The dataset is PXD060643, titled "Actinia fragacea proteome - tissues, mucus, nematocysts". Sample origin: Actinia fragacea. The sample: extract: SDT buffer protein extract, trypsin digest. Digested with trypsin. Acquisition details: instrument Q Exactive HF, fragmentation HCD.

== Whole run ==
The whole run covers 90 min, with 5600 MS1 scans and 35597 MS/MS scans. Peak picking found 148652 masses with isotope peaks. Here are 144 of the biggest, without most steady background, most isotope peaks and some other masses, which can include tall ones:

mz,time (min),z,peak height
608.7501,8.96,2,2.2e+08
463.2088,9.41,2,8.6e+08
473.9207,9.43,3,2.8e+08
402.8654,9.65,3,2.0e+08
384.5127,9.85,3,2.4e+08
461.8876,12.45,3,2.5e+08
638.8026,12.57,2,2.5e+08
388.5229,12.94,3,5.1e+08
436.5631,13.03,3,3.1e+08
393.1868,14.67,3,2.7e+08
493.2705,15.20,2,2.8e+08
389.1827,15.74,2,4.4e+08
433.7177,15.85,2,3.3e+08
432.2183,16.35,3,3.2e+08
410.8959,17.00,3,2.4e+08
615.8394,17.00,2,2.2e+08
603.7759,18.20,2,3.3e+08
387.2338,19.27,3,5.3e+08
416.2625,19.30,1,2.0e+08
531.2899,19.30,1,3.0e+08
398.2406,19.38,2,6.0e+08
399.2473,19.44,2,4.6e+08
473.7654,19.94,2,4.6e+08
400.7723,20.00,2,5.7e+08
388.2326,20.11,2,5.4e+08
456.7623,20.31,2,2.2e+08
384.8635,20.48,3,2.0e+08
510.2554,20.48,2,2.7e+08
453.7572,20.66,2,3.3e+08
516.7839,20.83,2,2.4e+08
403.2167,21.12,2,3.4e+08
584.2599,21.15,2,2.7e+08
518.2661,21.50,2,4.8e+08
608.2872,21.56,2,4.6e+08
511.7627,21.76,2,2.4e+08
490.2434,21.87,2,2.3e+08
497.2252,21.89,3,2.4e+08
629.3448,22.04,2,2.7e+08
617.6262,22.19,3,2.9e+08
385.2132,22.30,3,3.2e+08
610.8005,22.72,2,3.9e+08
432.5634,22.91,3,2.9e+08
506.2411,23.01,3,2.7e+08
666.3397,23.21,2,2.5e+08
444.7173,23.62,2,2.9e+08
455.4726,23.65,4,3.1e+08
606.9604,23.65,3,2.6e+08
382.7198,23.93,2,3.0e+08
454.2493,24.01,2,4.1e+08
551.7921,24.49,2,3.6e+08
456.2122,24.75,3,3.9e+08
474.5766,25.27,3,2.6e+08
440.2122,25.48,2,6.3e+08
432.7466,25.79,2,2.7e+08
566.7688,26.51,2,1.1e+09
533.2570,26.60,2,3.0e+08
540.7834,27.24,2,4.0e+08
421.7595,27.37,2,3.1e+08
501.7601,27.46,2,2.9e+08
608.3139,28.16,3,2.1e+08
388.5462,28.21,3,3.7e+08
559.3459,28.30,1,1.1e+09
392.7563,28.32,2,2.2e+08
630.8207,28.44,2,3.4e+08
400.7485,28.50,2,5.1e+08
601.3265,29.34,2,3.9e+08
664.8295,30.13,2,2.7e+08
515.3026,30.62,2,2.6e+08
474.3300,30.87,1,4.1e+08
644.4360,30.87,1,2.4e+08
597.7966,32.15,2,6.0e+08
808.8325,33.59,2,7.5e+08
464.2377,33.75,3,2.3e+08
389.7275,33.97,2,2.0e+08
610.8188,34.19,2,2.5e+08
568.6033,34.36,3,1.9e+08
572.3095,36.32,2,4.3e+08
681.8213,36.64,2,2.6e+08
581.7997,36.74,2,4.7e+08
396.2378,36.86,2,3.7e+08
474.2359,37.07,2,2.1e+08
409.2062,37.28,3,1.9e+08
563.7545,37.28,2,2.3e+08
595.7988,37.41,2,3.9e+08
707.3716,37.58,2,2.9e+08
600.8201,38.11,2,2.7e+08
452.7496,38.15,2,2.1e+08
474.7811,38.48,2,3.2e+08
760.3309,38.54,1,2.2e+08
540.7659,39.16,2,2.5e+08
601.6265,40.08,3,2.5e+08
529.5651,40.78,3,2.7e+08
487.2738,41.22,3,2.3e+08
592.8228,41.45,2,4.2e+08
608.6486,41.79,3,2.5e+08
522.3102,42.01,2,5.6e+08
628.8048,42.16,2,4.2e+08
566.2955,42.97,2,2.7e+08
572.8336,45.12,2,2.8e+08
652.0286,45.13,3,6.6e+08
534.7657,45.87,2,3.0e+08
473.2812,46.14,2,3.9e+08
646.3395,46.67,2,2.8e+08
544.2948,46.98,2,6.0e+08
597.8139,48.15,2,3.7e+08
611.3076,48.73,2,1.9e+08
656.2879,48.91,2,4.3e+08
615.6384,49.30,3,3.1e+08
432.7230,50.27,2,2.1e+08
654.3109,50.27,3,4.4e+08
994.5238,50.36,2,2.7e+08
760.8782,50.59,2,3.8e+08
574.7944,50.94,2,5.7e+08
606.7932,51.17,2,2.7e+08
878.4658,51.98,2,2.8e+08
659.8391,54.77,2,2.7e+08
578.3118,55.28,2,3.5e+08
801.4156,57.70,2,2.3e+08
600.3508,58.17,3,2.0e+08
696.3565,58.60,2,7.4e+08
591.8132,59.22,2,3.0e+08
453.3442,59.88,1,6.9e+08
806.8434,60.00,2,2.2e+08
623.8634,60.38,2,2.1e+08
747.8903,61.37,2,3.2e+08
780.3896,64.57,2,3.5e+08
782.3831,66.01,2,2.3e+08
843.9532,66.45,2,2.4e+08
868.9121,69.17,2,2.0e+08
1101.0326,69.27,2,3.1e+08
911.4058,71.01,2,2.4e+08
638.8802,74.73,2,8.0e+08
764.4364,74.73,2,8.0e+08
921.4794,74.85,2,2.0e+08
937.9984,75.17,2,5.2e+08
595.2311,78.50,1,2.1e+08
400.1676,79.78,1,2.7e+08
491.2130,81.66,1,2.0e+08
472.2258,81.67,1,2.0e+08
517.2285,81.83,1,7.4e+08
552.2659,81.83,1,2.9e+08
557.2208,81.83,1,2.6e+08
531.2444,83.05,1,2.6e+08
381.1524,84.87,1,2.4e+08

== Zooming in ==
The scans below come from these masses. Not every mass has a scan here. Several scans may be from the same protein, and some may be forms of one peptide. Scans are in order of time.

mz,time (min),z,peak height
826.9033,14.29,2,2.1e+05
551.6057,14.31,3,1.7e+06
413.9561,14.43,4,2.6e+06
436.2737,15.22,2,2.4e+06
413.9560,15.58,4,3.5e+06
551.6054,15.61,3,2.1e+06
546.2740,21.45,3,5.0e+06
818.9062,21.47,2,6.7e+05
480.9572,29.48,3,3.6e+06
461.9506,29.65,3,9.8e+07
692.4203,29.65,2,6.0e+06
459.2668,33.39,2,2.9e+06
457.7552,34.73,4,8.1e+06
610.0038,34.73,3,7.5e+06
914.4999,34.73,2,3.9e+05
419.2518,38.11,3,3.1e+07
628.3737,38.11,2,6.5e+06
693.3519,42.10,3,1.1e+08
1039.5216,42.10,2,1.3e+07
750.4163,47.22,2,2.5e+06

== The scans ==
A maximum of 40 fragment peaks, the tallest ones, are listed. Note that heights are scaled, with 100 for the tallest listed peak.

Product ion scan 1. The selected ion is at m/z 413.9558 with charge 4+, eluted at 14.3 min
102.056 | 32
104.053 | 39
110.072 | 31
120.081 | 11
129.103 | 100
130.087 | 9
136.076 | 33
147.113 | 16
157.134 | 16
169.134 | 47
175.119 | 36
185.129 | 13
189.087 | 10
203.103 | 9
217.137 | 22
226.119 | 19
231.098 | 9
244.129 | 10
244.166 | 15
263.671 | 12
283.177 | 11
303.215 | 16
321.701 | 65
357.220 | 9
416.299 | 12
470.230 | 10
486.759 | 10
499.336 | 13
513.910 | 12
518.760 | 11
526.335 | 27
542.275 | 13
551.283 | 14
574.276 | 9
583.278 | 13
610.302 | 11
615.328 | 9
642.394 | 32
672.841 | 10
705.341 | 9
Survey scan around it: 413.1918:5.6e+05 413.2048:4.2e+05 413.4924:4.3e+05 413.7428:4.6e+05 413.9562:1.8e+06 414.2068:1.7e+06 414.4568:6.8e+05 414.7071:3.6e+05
Annotated peaks: [(175.119, "y1"), (303.215, "y2"), (416.299, "y3"), (518.760, "y8(2+)"), (583.278, "y9(2+)"), (470.230, "y11(3+)"), (513.910, "y12(3+)"), (499.336, "y4-64"), (486.759, "y8-64(2+)"), (551.283, "y9-64(2+)"), (574.276, "y9-18(2+)"), (217.137, "a2"), (102.056, "Imm-E"), (104.053, "Imm-M")]
Match: LMDKETENEM(ox)LKR
Conf.: 99%
Other possibilities: none
Source protein: Major antigen-like (LOC116302485, A0A6P8ILG1, Actinia tenebrosa)

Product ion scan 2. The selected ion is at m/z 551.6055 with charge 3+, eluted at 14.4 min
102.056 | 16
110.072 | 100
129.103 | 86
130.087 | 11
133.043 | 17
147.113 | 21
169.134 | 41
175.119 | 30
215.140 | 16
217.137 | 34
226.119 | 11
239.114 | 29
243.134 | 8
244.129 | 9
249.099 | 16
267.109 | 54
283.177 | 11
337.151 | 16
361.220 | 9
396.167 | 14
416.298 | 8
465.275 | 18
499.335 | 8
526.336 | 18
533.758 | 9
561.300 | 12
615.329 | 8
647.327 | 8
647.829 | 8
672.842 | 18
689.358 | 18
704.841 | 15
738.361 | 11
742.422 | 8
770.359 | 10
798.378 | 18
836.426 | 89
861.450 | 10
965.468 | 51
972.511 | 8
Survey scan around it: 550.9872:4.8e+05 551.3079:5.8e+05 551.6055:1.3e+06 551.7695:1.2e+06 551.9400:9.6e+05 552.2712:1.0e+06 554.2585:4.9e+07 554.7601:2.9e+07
Annotated peaks: [(175.119, "y1"), (416.298, "y3"), (647.327, "y10(2+)"), (704.841, "y11(2+)"), (770.359, "y12(2+)"), (499.335, "y4-64"), (742.422, "y6-64"), (972.511, "y8-64"), (615.329, "y10-64(2+)"), (672.842, "y11-64(2+)"), (738.361, "y12-64(2+)"), (217.137, "a2"), (102.056, "Imm-E"), (647.829, "y10(2+) iso1")]
Match: LMDKETENEM(ox)LKR
Conf.: 90%
Other possibilities: none
Source protein: Major antigen-like (LOC116302485, A0A6P8ILG1, Actinia tenebrosa)
Looks chimeric with: HEFQAEVSR, 2+, precursor 551.77. Ions: b2 267.109, y3 361.220, y5 561.300, y6 689.358, y7 836.426, y8 965.468

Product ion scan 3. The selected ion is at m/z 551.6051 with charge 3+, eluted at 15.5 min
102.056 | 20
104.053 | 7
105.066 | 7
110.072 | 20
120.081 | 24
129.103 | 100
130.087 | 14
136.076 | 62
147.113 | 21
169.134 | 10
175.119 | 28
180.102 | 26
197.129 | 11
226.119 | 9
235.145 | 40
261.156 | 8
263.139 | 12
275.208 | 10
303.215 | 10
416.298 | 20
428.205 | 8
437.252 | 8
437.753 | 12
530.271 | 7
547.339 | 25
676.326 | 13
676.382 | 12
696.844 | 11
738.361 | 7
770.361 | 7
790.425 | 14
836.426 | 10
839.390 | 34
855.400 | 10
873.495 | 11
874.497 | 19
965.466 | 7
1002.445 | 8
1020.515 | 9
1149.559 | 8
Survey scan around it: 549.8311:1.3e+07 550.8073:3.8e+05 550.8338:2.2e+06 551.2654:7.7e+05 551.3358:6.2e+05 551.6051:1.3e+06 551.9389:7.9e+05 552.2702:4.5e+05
The same neutral mass as scan 1, in a different charge state. A modification may sit on another residue here, which would move the fragments between the two sites. Shared peaks include scan 1's y1, y2 and y3.
Annotated peaks: [(175.119, "y1"), (303.215, "y2"), (416.298, "y3"), (547.339, "y4"), (676.382, "y5"), (790.425, "y6"), (1020.515, "y8"), (1149.559, "y9"), (696.844, "y11(2+)"), (770.361, "y12(2+)"), (738.361, "y12-64(2+)"), (197.129, "b2-64"), (530.271, "precursor-64(3+)"), (102.056, "Imm-E"), (104.053, "Imm-M")]
Match: LM(ox)DKETENEMLKR
Conf.: 99%
Other possibilities: none
Source protein: Major antigen-like (LOC116302485, A0A6P8ILG1, Actinia tenebrosa)

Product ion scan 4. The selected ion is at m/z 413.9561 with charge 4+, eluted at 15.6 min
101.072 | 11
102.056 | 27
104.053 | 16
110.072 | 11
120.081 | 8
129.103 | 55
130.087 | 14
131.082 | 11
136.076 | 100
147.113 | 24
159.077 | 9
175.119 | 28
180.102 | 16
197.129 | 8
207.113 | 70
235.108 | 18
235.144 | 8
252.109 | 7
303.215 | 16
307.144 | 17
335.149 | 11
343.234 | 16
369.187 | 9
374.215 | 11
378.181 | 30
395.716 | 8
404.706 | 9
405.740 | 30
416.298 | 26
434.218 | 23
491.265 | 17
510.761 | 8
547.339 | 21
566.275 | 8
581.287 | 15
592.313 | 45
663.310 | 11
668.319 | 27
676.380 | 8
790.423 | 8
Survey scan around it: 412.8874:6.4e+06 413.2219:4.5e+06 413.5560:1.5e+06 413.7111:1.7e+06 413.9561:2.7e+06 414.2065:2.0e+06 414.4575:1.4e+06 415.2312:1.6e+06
Same precursor as scan 1. A modification may sit on another residue here, which would move the fragments between the two sites. The peaks in common include scan 1's y1, y2 and y3.
Annotated peaks: [(175.119, "y1"), (303.215, "y2"), (416.298, "y3"), (547.339, "y4"), (676.380, "y5"), (790.423, "y6"), (395.716, "y6(2+)"), (510.761, "y8(2+)"), (566.275, "y9-18(2+)"), (197.129, "b2-64"), (102.056, "Imm-E"), (104.053, "Imm-M")]
Match: LM(ox)DKETENEMLKR
Conf.: 99%
Other possibilities: none
Source protein: Major antigen-like (LOC116302485, A0A6P8ILG1, Actinia tenebrosa)

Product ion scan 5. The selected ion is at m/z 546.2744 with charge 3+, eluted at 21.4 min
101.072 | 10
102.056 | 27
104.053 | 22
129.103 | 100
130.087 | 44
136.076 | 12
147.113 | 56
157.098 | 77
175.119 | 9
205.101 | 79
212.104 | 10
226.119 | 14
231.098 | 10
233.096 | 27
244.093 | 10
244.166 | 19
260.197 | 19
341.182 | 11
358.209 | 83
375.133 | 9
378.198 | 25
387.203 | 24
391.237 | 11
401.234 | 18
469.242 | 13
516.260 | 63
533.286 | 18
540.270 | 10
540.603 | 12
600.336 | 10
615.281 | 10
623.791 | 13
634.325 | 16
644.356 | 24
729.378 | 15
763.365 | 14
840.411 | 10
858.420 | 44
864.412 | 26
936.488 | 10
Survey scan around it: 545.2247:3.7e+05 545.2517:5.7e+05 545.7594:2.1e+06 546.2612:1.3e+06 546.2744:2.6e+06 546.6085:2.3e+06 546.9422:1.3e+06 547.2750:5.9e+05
Annotated peaks: [(147.113, "y1"), (260.197, "y2"), (391.237, "y3"), (634.325, "y5"), (763.365, "y6"), (864.412, "y7"), (401.234, "b3"), (516.260, "b4"), (644.356, "b5"), (387.203, "b6(2+)"), (623.791, "b10(2+)"), (129.103, "y1-18"), (130.087, "y1-17"), (378.198, "b6-18(2+)"), (615.281, "b10-17(2+)"), (540.270, "precursor-18(3+)"), (540.603, "precursor-17(3+)"), (375.133, "internal NEM"), (102.056, "Imm-E"), (104.053, "Imm-M")]
Match: RLMDKETENEMLK
Conf.: 99%
Other possibilities: none
Source protein: Major antigen-like (LOC116302485, A0A6P8ILG1, Actinia tenebrosa)

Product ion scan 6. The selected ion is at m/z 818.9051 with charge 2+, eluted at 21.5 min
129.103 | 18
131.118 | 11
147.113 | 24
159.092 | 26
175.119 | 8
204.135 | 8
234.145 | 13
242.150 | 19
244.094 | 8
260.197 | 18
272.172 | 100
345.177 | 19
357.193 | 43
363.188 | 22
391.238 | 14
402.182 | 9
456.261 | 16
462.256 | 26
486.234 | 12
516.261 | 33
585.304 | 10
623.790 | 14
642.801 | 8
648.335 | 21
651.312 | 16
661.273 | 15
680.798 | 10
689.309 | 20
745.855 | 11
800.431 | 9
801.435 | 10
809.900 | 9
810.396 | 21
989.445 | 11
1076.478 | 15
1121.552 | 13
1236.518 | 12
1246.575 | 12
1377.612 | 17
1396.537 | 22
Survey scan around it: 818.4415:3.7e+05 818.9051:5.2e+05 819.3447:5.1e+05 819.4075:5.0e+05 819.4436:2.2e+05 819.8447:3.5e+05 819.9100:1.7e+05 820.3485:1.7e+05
Same neutral mass as scan 5, at another charge and at about the same time. The peaks in common include that scan's b4, b10(2+), y1, y2 and y3.
Annotated peaks: [(147.113, "y1"), (260.197, "y2"), (391.238, "y3"), (1121.552, "y9"), (516.261, "b4"), (1246.575, "b10"), (623.790, "b10(2+)"), (1377.612, "b11"), (689.309, "b11(2+)"), (745.855, "b12(2+)"), (129.103, "y1-18"), (680.798, "b11-17(2+)"), (809.900, "precursor-18(2+)"), (810.396, "precursor-17(2+)")]
Match: RLMDKETENEMLK
Conf.: 90%
Other possibilities: none
Source protein: Major antigen-like (LOC116302485, A0A6P8ILG1, Actinia tenebrosa)

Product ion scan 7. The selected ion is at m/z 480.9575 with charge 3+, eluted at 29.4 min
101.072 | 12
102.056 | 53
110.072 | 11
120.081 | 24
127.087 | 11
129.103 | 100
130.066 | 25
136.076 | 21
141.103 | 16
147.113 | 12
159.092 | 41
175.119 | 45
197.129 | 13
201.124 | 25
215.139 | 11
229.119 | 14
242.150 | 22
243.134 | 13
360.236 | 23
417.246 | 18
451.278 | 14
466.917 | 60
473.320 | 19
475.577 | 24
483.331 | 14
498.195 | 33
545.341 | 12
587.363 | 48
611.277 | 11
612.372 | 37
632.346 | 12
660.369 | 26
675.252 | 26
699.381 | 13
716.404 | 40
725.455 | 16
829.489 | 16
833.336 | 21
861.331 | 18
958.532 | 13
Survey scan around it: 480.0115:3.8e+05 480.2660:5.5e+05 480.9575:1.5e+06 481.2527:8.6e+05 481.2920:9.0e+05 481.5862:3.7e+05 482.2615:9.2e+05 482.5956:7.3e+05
Annotated peaks: [(175.119, "y1"), (360.236, "y2"), (473.320, "y3"), (587.363, "y4"), (716.404, "y5"), (829.489, "y6"), (958.532, "y7"), (483.331, "b4"), (612.372, "b5"), (725.455, "b6"), (699.381, "y5-17"), (101.072, "Imm-Q"), (102.056, "Imm-E")]
Match: KLQLEIENLK(cam)R
Conf.: 90%
Other possibilities: none
Source protein: Major antigen-like (LOC116302485, A0A6P8ILG1, Actinia tenebrosa)

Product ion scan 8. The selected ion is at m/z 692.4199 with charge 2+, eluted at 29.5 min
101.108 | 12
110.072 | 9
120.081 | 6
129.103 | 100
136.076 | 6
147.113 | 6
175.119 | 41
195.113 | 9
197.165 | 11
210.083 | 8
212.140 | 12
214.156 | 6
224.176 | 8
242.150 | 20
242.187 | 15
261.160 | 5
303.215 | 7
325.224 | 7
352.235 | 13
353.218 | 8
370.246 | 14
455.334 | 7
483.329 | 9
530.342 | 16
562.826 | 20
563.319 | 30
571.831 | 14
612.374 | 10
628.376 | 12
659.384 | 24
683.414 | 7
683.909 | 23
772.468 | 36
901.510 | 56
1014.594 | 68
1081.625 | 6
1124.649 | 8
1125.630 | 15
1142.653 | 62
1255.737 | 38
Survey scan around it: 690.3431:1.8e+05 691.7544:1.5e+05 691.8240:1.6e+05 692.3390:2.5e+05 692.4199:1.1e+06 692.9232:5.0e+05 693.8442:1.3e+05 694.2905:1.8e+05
Compared with scan 7, this peptide measures about 57.03 Da lighter. Recurring here: scan 7's b4, b5 and y1. Shifted by that mass: scan 7's y2 to 303.215, y4 to 530.342, y5 to 659.384, y6 to 772.468, y7 to 901.510.
Annotated peaks: [(175.119, "y1"), (303.215, "y2"), (530.342, "y4"), (659.384, "y5"), (772.468, "y6"), (901.510, "y7"), (1014.594, "y8"), (1142.653, "y9"), (571.831, "y9(2+)"), (1255.737, "y10"), (628.376, "y10(2+)"), (242.187, "b2"), (370.246, "b3"), (483.329, "b4"), (612.374, "b5"), (1081.625, "b9"), (1124.649, "y9-18"), (1125.630, "y9-17"), (562.826, "y9-18(2+)"), (563.319, "y9-17(2+)"), (224.176, "b2-18"), (352.235, "b3-18"), (353.218, "b3-17"), (101.108, "a1"), (455.334, "a4"), (683.414, "precursor-18(2+)"), (683.909, "precursor-17(2+)"), (214.156, "internal LQ-28"), (242.150, "internal LQ")]
Match: KLQLEIENLKR
Conf.: 99%
Other possibilities: none
Source protein: Major antigen-like (LOC116302485, A0A6P8ILG1, Actinia tenebrosa)

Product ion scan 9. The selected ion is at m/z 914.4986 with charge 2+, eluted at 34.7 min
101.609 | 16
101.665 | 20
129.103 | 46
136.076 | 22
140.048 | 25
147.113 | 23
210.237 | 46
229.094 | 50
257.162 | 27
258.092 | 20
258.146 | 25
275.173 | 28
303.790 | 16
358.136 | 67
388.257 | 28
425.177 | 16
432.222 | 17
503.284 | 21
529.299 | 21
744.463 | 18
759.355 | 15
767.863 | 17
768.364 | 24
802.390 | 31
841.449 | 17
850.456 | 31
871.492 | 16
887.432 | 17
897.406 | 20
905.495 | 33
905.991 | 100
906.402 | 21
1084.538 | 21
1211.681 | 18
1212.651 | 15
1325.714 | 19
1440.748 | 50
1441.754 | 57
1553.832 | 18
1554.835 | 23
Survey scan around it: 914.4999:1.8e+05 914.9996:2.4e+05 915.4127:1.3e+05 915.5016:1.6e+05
Annotated peaks: [(147.113, "y1"), (275.173, "y2"), (388.257, "y3"), (503.284, "y4"), (744.463, "y6"), (229.094, "b2"), (358.136, "b3"), (1084.538, "b10"), (1325.714, "b12"), (1440.748, "b13"), (1553.832, "b14"), (841.449, "b15(2+)"), (129.103, "y1-18"), (257.162, "y2-18"), (258.146, "y2-17"), (905.495, "precursor-18(2+)"), (905.991, "precursor-17(2+)"), (1441.754, "b13 iso1"), (1554.835, "b14 iso1")]
Match: NNEIASLRADKLDLQK
Conf.: 99%
Other possibilities: none
Source protein: Major antigen-like (LOC116302485, A0A6P8ILG1, Actinia tenebrosa)

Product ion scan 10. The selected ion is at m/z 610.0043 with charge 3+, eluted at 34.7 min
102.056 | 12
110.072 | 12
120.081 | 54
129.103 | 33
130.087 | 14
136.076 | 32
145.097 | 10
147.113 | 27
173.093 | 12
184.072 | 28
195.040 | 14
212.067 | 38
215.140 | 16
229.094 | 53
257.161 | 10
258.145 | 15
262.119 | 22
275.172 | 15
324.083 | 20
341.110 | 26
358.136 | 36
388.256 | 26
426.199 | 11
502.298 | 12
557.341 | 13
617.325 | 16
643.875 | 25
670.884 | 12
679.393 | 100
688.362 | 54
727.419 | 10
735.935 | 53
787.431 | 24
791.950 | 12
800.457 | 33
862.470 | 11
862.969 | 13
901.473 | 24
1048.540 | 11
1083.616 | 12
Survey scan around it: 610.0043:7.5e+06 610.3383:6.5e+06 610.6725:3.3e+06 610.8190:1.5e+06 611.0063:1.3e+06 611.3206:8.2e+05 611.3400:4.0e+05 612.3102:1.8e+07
Same neutral mass as scan 9, in a different charge state and at about the same time. Recurring here: scan 9's b2, b3, y1, y2 and y3.
Annotated peaks: [(147.113, "y1"), (275.172, "y2"), (388.256, "y3"), (643.875, "y11(2+)"), (679.393, "y12(2+)"), (735.935, "y13(2+)"), (800.457, "y14(2+)"), (229.094, "b2"), (358.136, "b3"), (129.103, "y1-18"), (130.087, "y1-17"), (257.161, "y2-18"), (258.145, "y2-17"), (670.884, "y12-17(2+)"), (727.419, "y13-17(2+)"), (791.950, "y14-17(2+)"), (212.067, "b2-17"), (341.110, "b3-17"), (102.056, "Imm-E")]
Match: NNEIASLRADKLDLQK
Conf.: 90%
Other possibilities: none
Source protein: Major antigen-like (LOC116302485, A0A6P8ILG1, Actinia tenebrosa)

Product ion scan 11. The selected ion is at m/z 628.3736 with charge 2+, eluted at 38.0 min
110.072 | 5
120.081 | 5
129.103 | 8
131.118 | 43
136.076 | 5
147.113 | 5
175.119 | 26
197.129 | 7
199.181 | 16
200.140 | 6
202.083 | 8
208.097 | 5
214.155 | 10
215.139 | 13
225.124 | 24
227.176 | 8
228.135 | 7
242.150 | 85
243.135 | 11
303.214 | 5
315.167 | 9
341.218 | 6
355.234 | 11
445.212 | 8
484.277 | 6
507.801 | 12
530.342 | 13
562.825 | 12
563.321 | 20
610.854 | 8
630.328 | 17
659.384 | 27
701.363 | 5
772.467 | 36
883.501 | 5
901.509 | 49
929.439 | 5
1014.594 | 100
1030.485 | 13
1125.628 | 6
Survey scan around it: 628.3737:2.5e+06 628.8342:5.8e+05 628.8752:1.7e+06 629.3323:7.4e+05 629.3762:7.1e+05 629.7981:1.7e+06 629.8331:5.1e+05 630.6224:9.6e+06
Relative to scan 8, the neutral mass is about 128.09 Da lighter. Recurring here: scan 8's y1, y2, y4, y5, y6, y7 and y8. Shifted by that mass: scan 8's b3 to 242.150 (b2 here), b4 to 355.234 (b3 here), b5 to 484.277 (b4 here).
Annotated peaks: [(175.119, "y1"), (303.214, "y2"), (530.342, "y4"), (659.384, "y5"), (772.467, "y6"), (901.509, "y7"), (1014.594, "y8"), (507.801, "y8(2+)"), (242.150, "b2"), (355.234, "b3"), (484.277, "b4"), (883.501, "y7-18"), (1125.628, "y9-17"), (562.825, "y9-18(2+)"), (563.321, "y9-17(2+)"), (225.124, "b2-17"), (214.155, "a2"), (200.140, "internal NL-28"), (215.139, "internal LE-28"), (228.135, "internal NL"), (243.135, "internal LE")]
Match: LQLEIENLKR
Conf.: 99%
Other possibilities: none
Source protein: Major antigen-like (LOC116302485, A0A6P8ILG1, Actinia tenebrosa)

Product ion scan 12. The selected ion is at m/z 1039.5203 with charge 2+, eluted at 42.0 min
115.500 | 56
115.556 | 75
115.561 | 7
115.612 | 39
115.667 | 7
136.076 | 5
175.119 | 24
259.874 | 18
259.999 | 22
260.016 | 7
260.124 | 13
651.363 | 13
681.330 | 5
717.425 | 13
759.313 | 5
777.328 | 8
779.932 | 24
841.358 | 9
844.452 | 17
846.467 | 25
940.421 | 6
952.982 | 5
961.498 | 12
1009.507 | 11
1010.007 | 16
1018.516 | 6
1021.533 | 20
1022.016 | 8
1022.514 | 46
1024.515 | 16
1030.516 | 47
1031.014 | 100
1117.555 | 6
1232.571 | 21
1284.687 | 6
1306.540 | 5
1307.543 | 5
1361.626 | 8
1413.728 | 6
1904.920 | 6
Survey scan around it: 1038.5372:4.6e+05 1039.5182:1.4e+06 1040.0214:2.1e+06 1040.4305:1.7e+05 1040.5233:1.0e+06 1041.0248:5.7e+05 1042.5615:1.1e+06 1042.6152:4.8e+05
Annotated peaks: [(175.119, "y1"), (717.425, "y7"), (846.467, "y8"), (961.498, "y9"), (651.363, "y12(2+)"), (779.932, "y14(2+)"), (844.452, "y15(2+)"), (777.328, "b7"), (1117.555, "b10"), (1232.571, "b11"), (1361.626, "b12"), (1284.687, "y12-17"), (1413.728, "y13-17"), (759.313, "b7-18"), (1030.516, "precursor-18(2+)"), (1031.014, "precursor-17(2+)")]
Match: SSSEEKEALRDEIASLSAR
Conf.: 90%
Other possibilities: none
Source protein: Major antigen-like (LOC116302485, A0A6P8ILG1, Actinia tenebrosa)

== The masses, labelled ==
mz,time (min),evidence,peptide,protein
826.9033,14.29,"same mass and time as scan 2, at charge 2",LMDKETENEM(ox)LKR,Major antigen-like (A0A6P8ILG1)
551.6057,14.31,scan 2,LMDKETENEM(ox)LKR,Major antigen-like (A0A6P8ILG1)
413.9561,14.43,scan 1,LMDKETENEM(ox)LKR,Major antigen-like (A0A6P8ILG1)
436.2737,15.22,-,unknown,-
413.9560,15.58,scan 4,LM(ox)DKETENEMLKR,Major antigen-like (A0A6P8ILG1)
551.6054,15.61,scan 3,LM(ox)DKETENEMLKR,Major antigen-like (A0A6P8ILG1)
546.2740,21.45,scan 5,RLMDKETENEMLK,Major antigen-like (A0A6P8ILG1)
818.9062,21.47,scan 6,RLMDKETENEMLK,Major antigen-like (A0A6P8ILG1)
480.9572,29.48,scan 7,KLQLEIENLK(cam)R,Major antigen-like (A0A6P8ILG1)
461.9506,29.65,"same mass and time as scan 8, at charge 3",KLQLEIENLKR,Major antigen-like (A0A6P8ILG1)
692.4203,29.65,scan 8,KLQLEIENLKR,Major antigen-like (A0A6P8ILG1)
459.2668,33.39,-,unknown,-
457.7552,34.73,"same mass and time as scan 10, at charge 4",NNEIASLRADKLDLQK,Major antigen-like (A0A6P8ILG1)
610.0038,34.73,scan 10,NNEIASLRADKLDLQK,Major antigen-like (A0A6P8ILG1)
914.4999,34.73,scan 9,NNEIASLRADKLDLQK,Major antigen-like (A0A6P8ILG1)
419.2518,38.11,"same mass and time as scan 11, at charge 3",LQLEIENLKR,Major antigen-like (A0A6P8ILG1)
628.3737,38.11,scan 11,LQLEIENLKR,Major antigen-like (A0A6P8ILG1)
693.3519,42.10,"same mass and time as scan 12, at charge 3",SSSEEKEALRDEIASLSAR,Major antigen-like (A0A6P8ILG1)
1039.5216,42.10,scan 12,SSSEEKEALRDEIASLSAR,Major antigen-like (A0A6P8ILG1)
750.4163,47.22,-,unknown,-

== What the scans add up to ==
- Scans 1, 2, 3, 4, 5, 6, 7, 8, 9, 10, 11 and 12: 6 peptides of Major antigen-like (LOC116302485, A0A6P8ILG1, Actinia tenebrosa). These scans cover residues 89-99, 128-141, 147-162 and 206-224 of its 2835 residues.